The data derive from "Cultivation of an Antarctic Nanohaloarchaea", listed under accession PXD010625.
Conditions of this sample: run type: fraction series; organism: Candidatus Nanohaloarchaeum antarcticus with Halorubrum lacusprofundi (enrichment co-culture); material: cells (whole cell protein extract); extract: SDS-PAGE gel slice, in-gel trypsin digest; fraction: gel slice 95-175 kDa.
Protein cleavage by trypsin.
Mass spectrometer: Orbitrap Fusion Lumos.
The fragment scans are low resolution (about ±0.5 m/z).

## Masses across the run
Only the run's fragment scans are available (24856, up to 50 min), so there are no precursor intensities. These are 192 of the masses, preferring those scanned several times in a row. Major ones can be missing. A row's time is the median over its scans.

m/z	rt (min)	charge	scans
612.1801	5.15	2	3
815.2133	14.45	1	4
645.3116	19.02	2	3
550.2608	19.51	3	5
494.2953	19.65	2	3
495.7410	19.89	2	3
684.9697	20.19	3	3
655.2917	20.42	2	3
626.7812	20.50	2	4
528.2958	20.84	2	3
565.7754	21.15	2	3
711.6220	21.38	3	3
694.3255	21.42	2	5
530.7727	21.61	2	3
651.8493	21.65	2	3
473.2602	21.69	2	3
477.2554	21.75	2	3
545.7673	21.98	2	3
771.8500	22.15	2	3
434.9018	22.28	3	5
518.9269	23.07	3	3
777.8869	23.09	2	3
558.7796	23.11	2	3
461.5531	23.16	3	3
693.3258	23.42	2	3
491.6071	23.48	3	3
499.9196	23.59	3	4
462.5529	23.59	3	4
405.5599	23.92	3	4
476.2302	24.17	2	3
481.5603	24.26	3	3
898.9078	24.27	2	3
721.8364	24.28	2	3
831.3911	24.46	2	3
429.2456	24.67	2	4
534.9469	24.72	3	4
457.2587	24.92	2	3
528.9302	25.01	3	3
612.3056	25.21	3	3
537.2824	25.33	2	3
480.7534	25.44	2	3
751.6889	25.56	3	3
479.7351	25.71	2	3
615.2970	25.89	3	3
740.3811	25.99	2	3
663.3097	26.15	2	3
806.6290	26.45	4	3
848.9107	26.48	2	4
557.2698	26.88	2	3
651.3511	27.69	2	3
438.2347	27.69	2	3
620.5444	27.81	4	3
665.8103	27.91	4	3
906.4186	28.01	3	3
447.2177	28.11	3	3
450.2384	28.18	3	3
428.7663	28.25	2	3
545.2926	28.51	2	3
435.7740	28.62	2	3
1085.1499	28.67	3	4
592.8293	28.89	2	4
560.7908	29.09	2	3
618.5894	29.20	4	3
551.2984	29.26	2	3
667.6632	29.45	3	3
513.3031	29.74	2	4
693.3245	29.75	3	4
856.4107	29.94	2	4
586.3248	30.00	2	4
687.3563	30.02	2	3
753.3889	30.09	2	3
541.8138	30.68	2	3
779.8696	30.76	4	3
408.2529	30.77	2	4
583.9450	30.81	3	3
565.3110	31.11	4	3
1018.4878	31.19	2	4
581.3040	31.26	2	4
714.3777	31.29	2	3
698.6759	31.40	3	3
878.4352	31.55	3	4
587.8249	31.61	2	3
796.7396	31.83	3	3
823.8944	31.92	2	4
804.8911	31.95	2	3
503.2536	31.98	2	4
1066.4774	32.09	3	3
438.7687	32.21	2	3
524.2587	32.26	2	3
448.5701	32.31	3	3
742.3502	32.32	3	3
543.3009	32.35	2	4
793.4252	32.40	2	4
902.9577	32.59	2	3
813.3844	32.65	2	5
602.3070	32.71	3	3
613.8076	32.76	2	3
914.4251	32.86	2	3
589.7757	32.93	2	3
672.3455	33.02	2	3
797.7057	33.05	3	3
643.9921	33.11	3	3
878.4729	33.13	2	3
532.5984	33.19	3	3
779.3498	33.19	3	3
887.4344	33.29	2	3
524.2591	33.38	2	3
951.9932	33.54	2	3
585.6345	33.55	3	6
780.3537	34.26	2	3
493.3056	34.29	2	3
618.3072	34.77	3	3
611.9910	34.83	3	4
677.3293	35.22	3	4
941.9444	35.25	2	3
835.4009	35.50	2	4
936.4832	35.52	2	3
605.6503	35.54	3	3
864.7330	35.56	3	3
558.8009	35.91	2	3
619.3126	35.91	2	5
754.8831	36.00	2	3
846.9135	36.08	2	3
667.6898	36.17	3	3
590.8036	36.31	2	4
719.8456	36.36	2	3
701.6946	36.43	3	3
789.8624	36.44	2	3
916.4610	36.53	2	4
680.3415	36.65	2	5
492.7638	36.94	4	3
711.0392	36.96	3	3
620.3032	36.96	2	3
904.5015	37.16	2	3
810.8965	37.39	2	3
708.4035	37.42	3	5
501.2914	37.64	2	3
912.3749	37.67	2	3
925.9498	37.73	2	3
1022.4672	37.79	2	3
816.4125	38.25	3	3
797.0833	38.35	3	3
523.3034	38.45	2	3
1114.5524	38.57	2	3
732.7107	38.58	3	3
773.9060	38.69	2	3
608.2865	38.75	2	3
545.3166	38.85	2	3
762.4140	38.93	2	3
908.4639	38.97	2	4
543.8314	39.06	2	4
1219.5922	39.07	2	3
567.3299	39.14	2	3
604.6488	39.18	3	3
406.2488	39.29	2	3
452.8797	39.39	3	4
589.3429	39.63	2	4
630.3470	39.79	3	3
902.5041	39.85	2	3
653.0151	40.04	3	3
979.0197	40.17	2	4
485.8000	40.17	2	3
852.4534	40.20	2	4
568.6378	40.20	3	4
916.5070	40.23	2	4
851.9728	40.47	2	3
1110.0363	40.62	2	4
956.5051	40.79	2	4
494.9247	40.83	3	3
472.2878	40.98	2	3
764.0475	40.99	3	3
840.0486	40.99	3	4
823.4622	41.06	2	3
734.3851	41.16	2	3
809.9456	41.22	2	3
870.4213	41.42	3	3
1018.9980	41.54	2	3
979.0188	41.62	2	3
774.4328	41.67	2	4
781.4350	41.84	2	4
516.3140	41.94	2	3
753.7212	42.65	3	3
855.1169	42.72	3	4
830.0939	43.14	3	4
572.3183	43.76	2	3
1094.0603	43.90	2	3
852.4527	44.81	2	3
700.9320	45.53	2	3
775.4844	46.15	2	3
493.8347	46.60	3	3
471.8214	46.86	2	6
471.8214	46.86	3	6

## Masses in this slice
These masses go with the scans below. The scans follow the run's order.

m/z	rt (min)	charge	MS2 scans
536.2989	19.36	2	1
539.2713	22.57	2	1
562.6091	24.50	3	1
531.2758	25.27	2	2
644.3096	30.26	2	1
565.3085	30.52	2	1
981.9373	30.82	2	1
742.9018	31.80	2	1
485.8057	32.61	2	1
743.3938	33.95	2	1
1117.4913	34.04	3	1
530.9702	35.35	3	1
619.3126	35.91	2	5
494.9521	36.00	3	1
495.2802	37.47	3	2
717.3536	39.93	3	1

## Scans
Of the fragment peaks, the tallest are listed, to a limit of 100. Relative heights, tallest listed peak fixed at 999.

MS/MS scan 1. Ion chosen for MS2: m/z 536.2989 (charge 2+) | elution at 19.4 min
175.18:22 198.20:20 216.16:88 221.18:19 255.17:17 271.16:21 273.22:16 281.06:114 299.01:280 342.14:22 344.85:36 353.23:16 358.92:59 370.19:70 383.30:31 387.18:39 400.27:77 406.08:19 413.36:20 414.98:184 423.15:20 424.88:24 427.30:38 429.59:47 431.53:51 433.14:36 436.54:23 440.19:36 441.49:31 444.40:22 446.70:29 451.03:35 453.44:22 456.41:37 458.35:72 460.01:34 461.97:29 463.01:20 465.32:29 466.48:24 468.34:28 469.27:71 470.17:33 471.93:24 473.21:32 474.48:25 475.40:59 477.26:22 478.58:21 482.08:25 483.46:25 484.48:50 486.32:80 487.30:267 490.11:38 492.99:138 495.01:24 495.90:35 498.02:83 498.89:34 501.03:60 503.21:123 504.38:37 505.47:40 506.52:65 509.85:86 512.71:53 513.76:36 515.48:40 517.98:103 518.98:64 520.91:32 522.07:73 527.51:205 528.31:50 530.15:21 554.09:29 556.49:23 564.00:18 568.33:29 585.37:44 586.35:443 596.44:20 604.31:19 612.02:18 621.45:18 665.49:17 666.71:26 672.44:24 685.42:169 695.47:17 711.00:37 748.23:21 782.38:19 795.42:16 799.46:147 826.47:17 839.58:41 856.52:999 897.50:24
Putative peptide: SKGNVVSPQR
ID confidence: 99%
Peak identities: 856.52 [y8+]; 586.35 [y5+]; 487.30 [y4+]; 527.51 [p-H2O++]; 685.42 [y6+]; 799.46 [y7+]; 492.99 [y9++]; 216.16 [b2+]; 486.32 [b5+]; 400.27 [y3+]; 370.19 [b4-NH3+]; 585.37 [b6+]; 387.18 [b4+]; 468.34 [b5-H2O+]; 672.44 [b7+]; 897.50 [b9+]; 175.18 [y1+]; 198.20 [b2-H2O+]; 255.17 [b3-H2O+]; 273.22 [b3+]

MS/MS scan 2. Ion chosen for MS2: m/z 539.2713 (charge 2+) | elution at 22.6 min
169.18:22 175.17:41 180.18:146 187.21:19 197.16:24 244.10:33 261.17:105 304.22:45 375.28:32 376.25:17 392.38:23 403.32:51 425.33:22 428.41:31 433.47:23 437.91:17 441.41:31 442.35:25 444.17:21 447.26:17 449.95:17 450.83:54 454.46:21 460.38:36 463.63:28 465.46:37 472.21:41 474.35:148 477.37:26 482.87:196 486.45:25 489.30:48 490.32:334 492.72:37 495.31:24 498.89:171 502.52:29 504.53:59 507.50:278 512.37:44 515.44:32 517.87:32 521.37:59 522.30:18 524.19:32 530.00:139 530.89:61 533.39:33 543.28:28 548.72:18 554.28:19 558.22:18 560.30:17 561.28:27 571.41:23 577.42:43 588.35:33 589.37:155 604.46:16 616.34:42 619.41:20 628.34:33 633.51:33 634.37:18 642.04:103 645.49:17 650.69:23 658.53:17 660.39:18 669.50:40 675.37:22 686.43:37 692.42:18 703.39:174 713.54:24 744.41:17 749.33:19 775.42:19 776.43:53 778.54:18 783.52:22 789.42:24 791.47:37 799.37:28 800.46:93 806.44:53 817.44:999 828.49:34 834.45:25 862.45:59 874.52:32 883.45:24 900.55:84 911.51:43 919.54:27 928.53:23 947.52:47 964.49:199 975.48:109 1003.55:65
Putative peptide: IM(+15.99)NNVSVER
ID confidence: 99%
Peak identities: 817.44 [y7+]; 490.32 [y4+]; 964.49 [y8+]; 482.87 [y8++]; 703.39 [y6+]; 589.37 [y5+]; 261.17 [b2+]; 800.46 [y7-NH3+]; 403.32 [y3+]; 489.30 [b4+]; 304.22 [y2+]; 175.17 [y1+]; 686.43 [y6-NH3+]; 588.35 [b5+]; 375.28 [b3+]; 675.37 [b6+]

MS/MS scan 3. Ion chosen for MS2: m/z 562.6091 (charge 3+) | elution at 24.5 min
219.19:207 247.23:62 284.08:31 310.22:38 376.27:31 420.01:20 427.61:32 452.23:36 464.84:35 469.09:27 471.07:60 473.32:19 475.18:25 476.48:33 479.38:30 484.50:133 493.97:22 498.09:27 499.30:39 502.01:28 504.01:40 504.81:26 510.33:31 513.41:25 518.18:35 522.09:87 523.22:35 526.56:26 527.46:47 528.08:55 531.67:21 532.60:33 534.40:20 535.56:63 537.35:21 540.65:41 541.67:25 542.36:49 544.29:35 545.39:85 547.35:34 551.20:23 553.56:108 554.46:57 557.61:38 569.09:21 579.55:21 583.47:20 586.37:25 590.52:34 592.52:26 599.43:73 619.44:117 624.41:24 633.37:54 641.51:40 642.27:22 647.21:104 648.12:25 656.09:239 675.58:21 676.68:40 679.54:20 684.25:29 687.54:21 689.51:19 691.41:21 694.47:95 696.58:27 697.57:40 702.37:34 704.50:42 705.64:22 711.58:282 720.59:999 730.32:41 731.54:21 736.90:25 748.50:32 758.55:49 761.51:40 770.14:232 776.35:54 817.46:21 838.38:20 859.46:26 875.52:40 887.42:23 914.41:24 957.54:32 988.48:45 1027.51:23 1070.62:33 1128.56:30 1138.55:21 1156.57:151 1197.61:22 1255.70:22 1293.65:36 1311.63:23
Putative peptide: FVEIDDERETPAHK
ID confidence: 99%
Peak identities: 720.59 [y12++]; 711.58 [y12-H2O++]; 656.09 [y11++]; 770.14 [y13++]; 219.19 [a2+]; 484.50 [y8++]; 553.56 [y5+]; 647.21 [y11-H2O++ or y11-NH3++]; 247.23 [b2+]; 452.23 [y4+]; 284.08 [y2+]; 376.27 [b3+]; 1197.61 [y10+]; 838.38 [y7+]

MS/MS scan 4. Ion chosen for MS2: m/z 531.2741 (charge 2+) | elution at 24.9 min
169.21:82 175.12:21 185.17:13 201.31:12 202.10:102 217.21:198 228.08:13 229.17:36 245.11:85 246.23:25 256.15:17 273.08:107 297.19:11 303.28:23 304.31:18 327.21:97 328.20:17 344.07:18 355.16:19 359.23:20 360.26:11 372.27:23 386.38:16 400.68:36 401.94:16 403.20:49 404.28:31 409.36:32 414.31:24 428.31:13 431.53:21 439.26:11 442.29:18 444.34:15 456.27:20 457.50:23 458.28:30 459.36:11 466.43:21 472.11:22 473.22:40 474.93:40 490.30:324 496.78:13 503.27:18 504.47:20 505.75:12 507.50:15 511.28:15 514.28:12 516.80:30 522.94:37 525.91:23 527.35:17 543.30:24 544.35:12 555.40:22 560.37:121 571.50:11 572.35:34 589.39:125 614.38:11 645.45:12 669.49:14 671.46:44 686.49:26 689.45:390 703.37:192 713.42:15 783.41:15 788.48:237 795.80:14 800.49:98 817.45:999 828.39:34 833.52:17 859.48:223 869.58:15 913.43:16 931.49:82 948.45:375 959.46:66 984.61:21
Compared with scan 2, this peptide measures about 15.99 Da lighter. Recurring here: scan 2's y1+, y3+, y4+, y5+, y6+ and y7+. Moved by the same mass, divided by the ion's charge: that scan's b2+ to 245.11, y8+ to 948.45, y8++ to 474.93.
Putative peptide: IMNNVSVER
ID confidence: 99%
Peak identities: 817.45 [y7+]; 948.45 [y8+]; 490.30 [y4+]; 859.48 [a8+]; 217.21 [a2+]; 703.37 [y6+]; 589.39 [y5+]; 800.49 [y7-NH3+]; 245.11 [b2+]; 931.49 [y8-NH3+]; 403.20 [y3+]; 474.93 [y8++]; 409.36 [y7++]; 555.40 [b5-NH3+]; 175.12 [y1+]

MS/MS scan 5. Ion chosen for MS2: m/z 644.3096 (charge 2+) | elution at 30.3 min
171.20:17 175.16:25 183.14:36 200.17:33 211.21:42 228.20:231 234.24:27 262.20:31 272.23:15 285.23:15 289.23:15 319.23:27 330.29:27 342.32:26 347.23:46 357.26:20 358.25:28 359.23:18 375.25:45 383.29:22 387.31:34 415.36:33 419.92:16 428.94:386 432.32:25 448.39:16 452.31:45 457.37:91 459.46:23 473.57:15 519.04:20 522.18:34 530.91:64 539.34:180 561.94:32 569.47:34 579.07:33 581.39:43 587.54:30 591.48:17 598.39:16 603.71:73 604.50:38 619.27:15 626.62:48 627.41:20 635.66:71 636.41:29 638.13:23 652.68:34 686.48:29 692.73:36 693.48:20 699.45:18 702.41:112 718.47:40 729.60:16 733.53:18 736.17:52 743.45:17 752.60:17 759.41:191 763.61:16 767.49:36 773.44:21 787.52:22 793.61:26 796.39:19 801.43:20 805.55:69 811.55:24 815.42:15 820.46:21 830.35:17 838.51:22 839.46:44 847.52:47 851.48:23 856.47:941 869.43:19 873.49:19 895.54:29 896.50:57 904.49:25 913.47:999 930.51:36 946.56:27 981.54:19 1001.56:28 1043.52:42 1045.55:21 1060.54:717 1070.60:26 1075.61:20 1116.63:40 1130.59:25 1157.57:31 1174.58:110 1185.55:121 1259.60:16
Putative peptide: LNFGPGYSYNR
ID confidence: 99%
Peak identities: 913.47 [y8+]; 856.47 [y7+]; 1060.54 [y9+]; 428.94 [y7++]; 228.20 [b2+]; 759.41 [y6+]; 539.34 [y4+]; 702.41 [y5+]; 1174.58 [y10+]; 457.37 [y8++]; 896.50 [y8-NH3+]; 347.23 [a3+]; 452.31 [y3+]; 375.25 [b3+]; 839.46 [y7-NH3+]; 211.21 [b2-NH3+]; 1043.52 [y9-NH3+]; 415.36 [b4-NH3+]; 200.17 [a2+]; 1157.57 [y10-NH3+]; 895.54 [y8-H2O+]; 358.25 [b3-NH3+]; 432.32 [b4+]; 175.16 [y1+]; 838.51 [y7-H2O+]; 981.54 [b9-H2O+]; 289.23 [y2+]

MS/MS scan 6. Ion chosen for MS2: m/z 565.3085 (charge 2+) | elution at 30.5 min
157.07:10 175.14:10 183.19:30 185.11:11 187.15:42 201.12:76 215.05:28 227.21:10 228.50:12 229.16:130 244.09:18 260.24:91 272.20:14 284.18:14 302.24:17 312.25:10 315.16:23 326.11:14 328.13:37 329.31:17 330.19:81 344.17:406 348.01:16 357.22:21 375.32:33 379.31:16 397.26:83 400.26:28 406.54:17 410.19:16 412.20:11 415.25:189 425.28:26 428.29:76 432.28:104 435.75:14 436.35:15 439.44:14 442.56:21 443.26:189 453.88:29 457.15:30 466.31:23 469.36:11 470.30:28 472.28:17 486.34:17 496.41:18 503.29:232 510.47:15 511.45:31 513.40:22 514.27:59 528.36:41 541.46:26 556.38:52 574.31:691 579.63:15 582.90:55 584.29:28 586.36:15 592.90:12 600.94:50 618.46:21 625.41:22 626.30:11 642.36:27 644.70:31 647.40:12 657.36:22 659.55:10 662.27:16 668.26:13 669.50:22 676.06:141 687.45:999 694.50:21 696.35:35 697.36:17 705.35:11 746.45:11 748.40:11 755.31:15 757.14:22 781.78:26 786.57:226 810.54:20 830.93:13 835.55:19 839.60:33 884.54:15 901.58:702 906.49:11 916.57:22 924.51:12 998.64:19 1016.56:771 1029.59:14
Putative peptide: IDDVIAAGDLK
ID confidence: 99%
Peak identities: 687.45 [y7+]; 1016.56 [y10+]; 901.58 [y9+]; 574.31 [y6+]; 344.17 [b3+]; 503.29 [y5+]; 786.57 [y8+]; 415.25 [a4+ or y4-NH3+]; 443.26 [b4+]; 229.16 [b2+]; 432.28 [y4+]; 260.24 [y2+]; 201.12 [a2+]; 528.36 [a5+]; 375.32 [y3+]; 425.28 [b4-H2O+]; 669.50 [y7-H2O+]; 357.22 [y3-H2O+]

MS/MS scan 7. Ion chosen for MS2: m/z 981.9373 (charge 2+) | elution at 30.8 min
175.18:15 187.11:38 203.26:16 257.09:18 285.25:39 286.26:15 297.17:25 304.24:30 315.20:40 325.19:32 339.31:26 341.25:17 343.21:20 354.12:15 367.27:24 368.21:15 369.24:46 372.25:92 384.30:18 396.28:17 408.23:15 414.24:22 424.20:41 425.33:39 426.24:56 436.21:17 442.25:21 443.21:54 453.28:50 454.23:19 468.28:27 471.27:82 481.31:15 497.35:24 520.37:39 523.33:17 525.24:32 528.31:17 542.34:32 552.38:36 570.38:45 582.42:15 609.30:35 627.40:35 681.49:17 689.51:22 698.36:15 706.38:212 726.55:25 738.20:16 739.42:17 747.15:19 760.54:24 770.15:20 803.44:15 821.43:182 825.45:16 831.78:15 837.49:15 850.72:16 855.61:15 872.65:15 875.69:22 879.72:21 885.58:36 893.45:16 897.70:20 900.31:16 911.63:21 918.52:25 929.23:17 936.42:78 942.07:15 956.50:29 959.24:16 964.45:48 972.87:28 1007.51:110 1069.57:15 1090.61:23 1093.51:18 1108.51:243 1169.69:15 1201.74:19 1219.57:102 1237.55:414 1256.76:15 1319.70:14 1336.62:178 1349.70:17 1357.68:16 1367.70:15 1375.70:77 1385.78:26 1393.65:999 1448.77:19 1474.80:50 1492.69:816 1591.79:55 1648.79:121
Putative peptide: GEQGVVGVETADDWSEER
ID confidence: 99%
Peak identities: 1393.65 [y12+]; 1492.69 [y13+]; 1237.55 [y10+]; 1108.51 [y9+]; 706.38 [y5+]; 821.43 [y6+]; 1336.62 [y11+]; 1648.79 [y15+]; 1007.51 [y8+]; 1219.57 [y10-H2O+]; 372.25 [b4+]; 471.27 [b5+]; 936.42 [y7+]; 1375.70 [y12-H2O+]; 1591.79 [y14+]; 443.21 [a5+]; 1474.80 [y13-H2O+]; 453.28 [b5-H2O+]; 570.38 [b6+]; 315.20 [b3+]; 520.37 [y4+]; 187.11 [b2+]; 552.38 [b6-H2O+]; 609.30 [b7-H2O+]; 627.40 [b7+]; 542.34 [a6+]; 304.24 [y2+]; 956.50 [b10+]; 918.52 [y7-H2O+]; 297.17 [b3-H2O+]; 726.55 [b8+]; 1090.61 [y9-H2O+]; 175.18 [y1+]

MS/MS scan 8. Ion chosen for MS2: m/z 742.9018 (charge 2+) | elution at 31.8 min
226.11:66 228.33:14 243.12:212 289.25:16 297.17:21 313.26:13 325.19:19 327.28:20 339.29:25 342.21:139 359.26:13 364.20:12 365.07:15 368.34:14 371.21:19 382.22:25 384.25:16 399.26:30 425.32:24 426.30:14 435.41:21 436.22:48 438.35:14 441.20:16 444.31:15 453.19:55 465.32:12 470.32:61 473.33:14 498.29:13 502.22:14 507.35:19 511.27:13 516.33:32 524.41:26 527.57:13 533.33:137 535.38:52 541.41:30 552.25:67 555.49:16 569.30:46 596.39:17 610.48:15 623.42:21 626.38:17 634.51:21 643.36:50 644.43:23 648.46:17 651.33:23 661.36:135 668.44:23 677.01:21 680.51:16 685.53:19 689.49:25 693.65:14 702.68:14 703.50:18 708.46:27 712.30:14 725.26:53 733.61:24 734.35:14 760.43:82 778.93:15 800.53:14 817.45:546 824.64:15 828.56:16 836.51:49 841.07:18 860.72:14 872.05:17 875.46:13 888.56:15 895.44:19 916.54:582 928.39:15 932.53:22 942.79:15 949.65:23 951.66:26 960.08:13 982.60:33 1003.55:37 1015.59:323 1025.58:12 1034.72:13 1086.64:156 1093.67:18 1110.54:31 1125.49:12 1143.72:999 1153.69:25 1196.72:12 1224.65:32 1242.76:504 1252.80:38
Putative peptide: NQVGAVVGVQPFGGR
ID confidence: 99%
Peak identities: 1143.72 [y12+]; 916.54 [y9+]; 817.45 [y8+]; 1242.76 [y13+]; 1015.59 [y10+]; 243.12 [b2+]; 1086.64 [y11+]; 342.21 [b3+]; 533.33 [y5+]; 661.36 [y6+]; 760.43 [y7+]; 552.25 [b6-NH3+]; 226.11 [b2-NH3+]; 470.32 [b5+]; 453.19 [b5-NH3+]; 643.36 [y6-H2O+]; 436.22 [y4+]; 569.30 [b6+]; 516.33 [y5-NH3+]; 399.26 [b4+]; 541.41 [a6+]; 708.46 [b8-NH3+]; 382.22 [b4-NH3+]; 651.33 [b7-NH3+]; 668.44 [b7+]

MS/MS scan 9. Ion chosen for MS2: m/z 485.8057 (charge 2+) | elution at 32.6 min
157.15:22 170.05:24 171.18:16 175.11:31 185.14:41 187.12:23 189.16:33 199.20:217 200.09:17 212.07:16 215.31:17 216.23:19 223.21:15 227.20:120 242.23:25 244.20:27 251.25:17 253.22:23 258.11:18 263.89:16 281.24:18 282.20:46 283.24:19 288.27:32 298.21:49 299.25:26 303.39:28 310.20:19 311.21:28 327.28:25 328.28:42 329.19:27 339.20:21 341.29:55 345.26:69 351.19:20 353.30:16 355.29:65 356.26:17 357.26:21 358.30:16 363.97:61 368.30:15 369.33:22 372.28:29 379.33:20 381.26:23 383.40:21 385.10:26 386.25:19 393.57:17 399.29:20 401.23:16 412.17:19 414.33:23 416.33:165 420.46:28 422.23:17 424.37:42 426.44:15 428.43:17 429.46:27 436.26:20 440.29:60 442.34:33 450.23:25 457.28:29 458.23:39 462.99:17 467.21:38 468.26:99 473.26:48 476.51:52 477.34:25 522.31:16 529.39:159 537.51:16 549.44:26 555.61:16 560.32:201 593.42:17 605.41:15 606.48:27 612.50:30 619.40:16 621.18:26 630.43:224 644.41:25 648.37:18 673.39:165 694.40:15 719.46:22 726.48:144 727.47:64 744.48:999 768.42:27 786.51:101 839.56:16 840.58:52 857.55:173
Putative peptide: LLNTLAGLR
ID confidence: 99%
Peak identities: 744.48 [y7+]; 630.43 [y6+]; 199.20 [a2+]; 857.55 [y8+]; 416.33 [y4+]; 529.39 [y5+]; 726.48 [y7-H2O+]; 227.20 [b2+]; 345.26 [y3+]; 341.29 [b3+]; 840.58 [y8-NH3+]; 328.28 [y3-NH3+]; 424.37 [b4-H2O+]; 442.34 [b4+]; 288.27 [y2+]; 175.11 [y1+]; 612.50 [y6-H2O+]; 327.28 [y3-H2O+]; 414.33 [a4+]; 157.15 [y1-H2O+]; 399.29 [y4-NH3+]

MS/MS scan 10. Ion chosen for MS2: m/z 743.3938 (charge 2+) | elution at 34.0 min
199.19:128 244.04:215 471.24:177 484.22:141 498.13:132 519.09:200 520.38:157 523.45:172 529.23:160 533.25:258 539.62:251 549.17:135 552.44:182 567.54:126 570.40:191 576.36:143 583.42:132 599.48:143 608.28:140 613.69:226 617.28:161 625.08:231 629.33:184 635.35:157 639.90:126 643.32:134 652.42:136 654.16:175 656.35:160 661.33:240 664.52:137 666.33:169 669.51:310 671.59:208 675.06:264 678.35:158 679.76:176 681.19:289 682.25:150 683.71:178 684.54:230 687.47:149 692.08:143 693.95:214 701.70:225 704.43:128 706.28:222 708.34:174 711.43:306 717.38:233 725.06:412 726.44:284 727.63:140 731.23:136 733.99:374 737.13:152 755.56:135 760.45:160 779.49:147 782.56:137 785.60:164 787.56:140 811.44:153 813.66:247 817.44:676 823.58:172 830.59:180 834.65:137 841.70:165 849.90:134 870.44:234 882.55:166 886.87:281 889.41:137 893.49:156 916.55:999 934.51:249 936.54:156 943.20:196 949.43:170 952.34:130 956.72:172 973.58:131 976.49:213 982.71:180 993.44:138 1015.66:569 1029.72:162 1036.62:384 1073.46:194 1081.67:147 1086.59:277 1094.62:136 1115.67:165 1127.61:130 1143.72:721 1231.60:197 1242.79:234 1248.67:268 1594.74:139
Against scan 8, the neutral mass is about 0.98 Da heavier. Shared peaks include that scan's y6+, y7+, y8+, y9+, y10+, y11+, y12+ and y13+.
Putative peptide: N(+0.98)QVGAVVGVQPFGGR
ID confidence: 80%
Close rivals: NQ(+0.98)VGAVVGVQPFGGR, 15%
Peak identities under the best match: 916.55 [y9+]; 1143.72 [y12+]; 817.44 [y8+]; 1015.66 [y10+]; 733.99 [p-H2O++]; 669.51 [b7+]; 726.44 [b8+]; 1086.59 [y11+]; 533.25 [y5+]; 661.33 [y6+]; 1242.79 [y13+]; 244.04 [b2+]; 570.40 [b6+]; 471.24 [b5+]; 708.34 [b8-H2O+]; 760.45 [y7+]; 936.54 [b10-NH3+]; 727.63 [b8+ isotope]; 652.42 [b7-NH3+]

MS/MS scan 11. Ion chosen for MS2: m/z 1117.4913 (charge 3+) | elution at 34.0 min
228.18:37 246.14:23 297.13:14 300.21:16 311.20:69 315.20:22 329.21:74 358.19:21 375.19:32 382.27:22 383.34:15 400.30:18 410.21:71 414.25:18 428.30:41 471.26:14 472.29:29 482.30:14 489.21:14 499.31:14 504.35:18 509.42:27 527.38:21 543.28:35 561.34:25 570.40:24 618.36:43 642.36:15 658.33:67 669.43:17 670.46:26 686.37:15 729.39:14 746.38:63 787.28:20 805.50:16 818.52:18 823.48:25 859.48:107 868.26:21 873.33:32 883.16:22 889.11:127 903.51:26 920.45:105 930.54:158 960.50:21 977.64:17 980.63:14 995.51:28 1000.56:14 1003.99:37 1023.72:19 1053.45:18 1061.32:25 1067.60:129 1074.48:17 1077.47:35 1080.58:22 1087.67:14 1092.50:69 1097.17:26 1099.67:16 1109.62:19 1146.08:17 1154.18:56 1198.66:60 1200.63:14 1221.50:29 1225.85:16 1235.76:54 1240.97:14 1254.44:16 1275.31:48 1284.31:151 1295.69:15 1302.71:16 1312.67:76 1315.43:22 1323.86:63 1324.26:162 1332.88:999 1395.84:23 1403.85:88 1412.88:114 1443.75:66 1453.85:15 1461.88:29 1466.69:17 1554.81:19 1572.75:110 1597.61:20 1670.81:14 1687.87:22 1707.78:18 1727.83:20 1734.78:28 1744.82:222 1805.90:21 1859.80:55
Putative peptide: LNTVVC(+57.02)PPYNADFDGDEMNMHALQNEEAR
ID confidence: 99%
Peak identities: 1332.88 [y23++]; 1744.82 [y15+]; 930.54 [y8+]; 1284.31 [y22++]; 1067.60 [y9+]; 889.11 [y23+++]; 1412.88 [y24++]; 1572.75 [y13+]; 859.48 [y7+]; 1403.85 [y24-H2O++]; 1312.67 [y11+]; 329.21 [b3+]; 410.21 [b4-H2O+]; 311.20 [b3-H2O+]; 1443.75 [y12+]; 746.38 [y6+]; 1198.66 [y10+]; 1154.18 [y20++]; 1859.80 [y16+]; 1235.76 [y21++]; 618.36 [y5+]; 428.30 [b4+]; 1003.99 [y17++]; 375.19 [y3+]; 509.42 [b5-H2O+]; 1097.17 [y19++]; 670.46 [b6-NH3+]; 823.48 [b15-H2O++]; 246.14 [y2+]; 1687.87 [y14+]; 527.38 [b5+]; 358.19 [y3-NH3+]

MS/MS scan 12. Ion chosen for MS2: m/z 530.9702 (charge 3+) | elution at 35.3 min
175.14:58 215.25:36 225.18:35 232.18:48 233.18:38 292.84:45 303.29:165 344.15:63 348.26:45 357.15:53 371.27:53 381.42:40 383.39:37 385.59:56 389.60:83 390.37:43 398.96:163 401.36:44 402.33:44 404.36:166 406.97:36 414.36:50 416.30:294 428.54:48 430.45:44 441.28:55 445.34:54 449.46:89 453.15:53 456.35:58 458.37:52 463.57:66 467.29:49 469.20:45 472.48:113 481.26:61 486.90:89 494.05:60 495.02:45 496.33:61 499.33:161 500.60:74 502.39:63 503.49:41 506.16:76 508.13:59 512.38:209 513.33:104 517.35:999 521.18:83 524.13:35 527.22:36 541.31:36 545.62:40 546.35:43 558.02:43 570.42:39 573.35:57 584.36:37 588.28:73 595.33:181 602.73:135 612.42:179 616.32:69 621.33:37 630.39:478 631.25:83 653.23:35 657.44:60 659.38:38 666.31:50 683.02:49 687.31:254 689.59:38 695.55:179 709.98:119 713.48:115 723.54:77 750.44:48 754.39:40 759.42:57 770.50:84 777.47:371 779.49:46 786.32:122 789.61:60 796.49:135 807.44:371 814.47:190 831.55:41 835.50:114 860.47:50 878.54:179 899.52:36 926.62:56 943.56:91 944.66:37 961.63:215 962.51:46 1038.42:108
Putative peptide: GNKGAALTTFITLAGR
ID confidence: 99%
Peak identities: 517.35 [y5+]; 630.39 [y6+]; 777.47 [y7+]; 416.30 [y4+]; 961.63 [b10+ or y9-H2O+]; 512.38 [y15+++]; 814.47 [b9+]; 595.33 [b7-NH3+]; 612.42 [b7+]; 878.54 [y8+]; 303.29 [y3+]; 398.96 [b9-H2O++]; 499.33 [b6+]; 796.49 [b9-H2O+]; 713.48 [b8+]; 472.48 [b10-H2O++]; 943.56 [b10-H2O+]; 631.25 [y6+ isotope]; 175.14 [y1+]; 232.18 [y2+]; 944.66 [b10-H2O+ isotope]

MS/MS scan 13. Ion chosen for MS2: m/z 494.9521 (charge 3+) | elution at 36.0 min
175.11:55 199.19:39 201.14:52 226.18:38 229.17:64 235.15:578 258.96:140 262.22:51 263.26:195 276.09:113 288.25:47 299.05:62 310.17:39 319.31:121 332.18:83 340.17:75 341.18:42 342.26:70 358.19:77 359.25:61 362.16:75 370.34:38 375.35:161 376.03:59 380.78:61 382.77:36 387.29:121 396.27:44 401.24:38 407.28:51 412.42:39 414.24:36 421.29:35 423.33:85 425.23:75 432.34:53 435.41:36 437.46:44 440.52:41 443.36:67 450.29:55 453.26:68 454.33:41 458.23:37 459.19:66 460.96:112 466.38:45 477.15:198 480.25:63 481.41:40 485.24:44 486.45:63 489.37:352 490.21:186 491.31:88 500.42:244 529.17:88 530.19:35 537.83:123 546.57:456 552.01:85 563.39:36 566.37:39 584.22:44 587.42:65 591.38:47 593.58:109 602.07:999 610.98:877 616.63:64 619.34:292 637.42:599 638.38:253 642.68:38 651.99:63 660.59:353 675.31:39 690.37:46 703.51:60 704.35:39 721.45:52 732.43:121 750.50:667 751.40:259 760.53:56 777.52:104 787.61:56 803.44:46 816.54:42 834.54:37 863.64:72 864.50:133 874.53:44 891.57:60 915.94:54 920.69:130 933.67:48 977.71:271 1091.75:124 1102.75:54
Putative peptide: YVENGGILHLVLR
ID confidence: 99%
Peak identities: 602.07 [y11-H2O++]; 610.98 [y11++]; 750.50 [y6+]; 637.42 [y5+]; 235.15 [a2+]; 546.57 [y10++]; 660.59 [y12++]; 977.71 [y9+]; 751.40 [y6+ isotope]; 638.38 [y5+ isotope]; 500.42 [y4+]; 263.26 [b2+]; 920.69 [y8+]; 1091.75 [y10+]; 319.31 [y5++]; 387.29 [y3+]; 460.96 [y8++]; 863.64 [y7+]; 175.11 [y1+]; 432.34 [y7++]; 288.25 [y2+]; 370.34 [y3-NH3+]; 563.39 [b5+]

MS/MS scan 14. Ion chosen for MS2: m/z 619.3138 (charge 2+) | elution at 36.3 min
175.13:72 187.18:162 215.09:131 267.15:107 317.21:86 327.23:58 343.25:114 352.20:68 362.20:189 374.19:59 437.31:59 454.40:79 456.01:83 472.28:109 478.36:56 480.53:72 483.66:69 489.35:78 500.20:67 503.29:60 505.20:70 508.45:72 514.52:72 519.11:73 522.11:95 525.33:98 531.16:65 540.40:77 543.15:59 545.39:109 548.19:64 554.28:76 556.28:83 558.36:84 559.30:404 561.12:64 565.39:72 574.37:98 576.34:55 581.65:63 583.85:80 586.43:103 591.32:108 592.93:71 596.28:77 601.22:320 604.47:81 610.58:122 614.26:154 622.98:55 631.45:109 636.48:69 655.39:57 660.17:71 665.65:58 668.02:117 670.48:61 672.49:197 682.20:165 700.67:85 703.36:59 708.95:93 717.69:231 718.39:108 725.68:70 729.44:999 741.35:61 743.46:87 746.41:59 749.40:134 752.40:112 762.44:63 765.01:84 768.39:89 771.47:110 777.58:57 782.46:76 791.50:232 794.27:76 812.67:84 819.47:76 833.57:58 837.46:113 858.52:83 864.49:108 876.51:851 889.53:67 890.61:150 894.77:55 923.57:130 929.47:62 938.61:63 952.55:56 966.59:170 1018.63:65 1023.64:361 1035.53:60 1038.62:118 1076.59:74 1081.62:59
Putative peptide: DVFFGLSEPAR
ID confidence: 99%
Peak identities: 729.44 [y7+]; 876.51 [y8+]; 559.30 [y5+]; 1023.64 [y9+]; 672.49 [y6+]; 362.20 [b3+]; 187.18 [a2+]; 215.09 [b2+]; 610.58 [p-H2O++]; 343.25 [y3+]; 472.28 [y4+]; 858.52 [y8-H2O+]; 175.13 [y1+]; 1035.53 [a10+]; 655.39 [y6-NH3+]

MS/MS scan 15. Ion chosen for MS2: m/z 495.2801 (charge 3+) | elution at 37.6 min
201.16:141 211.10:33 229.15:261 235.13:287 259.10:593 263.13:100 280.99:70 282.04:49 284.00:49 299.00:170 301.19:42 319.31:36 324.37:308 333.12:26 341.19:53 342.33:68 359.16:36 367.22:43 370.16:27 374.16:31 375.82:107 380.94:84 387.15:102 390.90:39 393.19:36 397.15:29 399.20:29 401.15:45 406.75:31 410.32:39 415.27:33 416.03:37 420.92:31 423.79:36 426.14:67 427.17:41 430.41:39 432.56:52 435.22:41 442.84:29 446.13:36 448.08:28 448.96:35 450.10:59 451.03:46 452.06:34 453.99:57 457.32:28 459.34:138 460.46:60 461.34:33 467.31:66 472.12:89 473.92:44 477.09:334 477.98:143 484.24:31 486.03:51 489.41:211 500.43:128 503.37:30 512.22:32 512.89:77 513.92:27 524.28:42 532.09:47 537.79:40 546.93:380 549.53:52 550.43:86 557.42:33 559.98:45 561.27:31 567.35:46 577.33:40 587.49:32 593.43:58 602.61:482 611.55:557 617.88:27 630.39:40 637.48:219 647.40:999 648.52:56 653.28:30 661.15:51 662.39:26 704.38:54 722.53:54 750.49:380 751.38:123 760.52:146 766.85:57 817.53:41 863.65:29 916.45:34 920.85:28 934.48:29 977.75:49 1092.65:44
Compared with scan 13, the neutral mass is about 0.98 Da heavier. The peaks in common include that scan's b2+, y3+, y4+, y5+, y6+, y7+, y9+ and y10++.
Putative peptide: YVEN(+0.98)GGILHLVLR
ID confidence: 98%
Peak identities: 611.55 [y11++]; 546.93 [y10++]; 750.49 [y6+]; 235.13 [a2+]; 637.48 [y5+]; 500.43 [y4+]; 751.38 [y6+ isotope]; 375.82 [y6++]; 387.15 [y3+]; 263.13 [b2+]; 977.75 [y9+]; 1092.65 [y10+]; 863.65 [y7+]

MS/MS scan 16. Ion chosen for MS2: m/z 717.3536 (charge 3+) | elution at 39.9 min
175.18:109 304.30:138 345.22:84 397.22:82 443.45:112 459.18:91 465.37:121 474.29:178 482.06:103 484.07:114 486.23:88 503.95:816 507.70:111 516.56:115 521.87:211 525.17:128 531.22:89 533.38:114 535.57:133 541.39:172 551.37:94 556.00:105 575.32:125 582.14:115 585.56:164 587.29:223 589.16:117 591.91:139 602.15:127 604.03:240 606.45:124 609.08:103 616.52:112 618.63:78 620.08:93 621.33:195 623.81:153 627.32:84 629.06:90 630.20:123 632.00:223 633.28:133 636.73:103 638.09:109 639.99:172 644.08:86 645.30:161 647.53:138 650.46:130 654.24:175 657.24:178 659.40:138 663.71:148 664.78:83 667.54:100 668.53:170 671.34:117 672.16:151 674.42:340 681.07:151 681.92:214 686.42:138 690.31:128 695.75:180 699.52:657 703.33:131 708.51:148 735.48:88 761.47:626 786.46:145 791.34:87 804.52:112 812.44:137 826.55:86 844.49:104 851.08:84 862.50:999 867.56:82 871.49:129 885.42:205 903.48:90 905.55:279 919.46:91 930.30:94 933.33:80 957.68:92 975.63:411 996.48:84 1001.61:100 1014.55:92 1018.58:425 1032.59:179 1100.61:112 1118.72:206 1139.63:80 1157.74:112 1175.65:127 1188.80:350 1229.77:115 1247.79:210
Putative peptide: TTDDQAATVEE(+14.02)LTSSLEAVR
ID confidence: 85%
Peak identities: 862.50 [y8+]; 761.47 [y7+]; 975.63 [y9+]; 674.42 [y6+]; 587.29 [y5+]; 1247.79 [y11+]; 1118.72 [y10+]; 885.42 [b9-H2O+]; 1032.59 [b10+]; 474.29 [y4+]; 703.33 [b7+]; 1175.65 [b11+]; 804.52 [b8+]; 175.18 [y1+]; 903.48 [b9+ or b17++]; 345.22 [y3+]

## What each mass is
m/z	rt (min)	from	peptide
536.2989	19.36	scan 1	SKGNVVSPQR
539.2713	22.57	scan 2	IM(+15.99)NNVSVER
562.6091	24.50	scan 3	FVEIDDERETPAHK
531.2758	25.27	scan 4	IMNNVSVER
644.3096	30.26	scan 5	LNFGPGYSYNR
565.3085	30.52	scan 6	IDDVIAAGDLK
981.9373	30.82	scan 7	GEQGVVGVETADDWSEER
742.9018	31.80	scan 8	NQVGAVVGVQPFGGR
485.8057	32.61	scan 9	LLNTLAGLR
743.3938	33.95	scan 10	N(+0.98)QVGAVVGVQPFGGR (site uncertain)
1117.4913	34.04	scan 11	LNTVVC(+57.02)PPYNADFDGDEMNMHALQNEEAR
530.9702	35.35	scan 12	GNKGAALTTFITLAGR
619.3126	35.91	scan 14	DVFFGLSEPAR
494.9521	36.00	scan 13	YVENGGILHLVLR
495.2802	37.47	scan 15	YVEN(+0.98)GGILHLVLR
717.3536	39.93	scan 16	TTDDQAATVEE(+14.02)LTSSLEAVR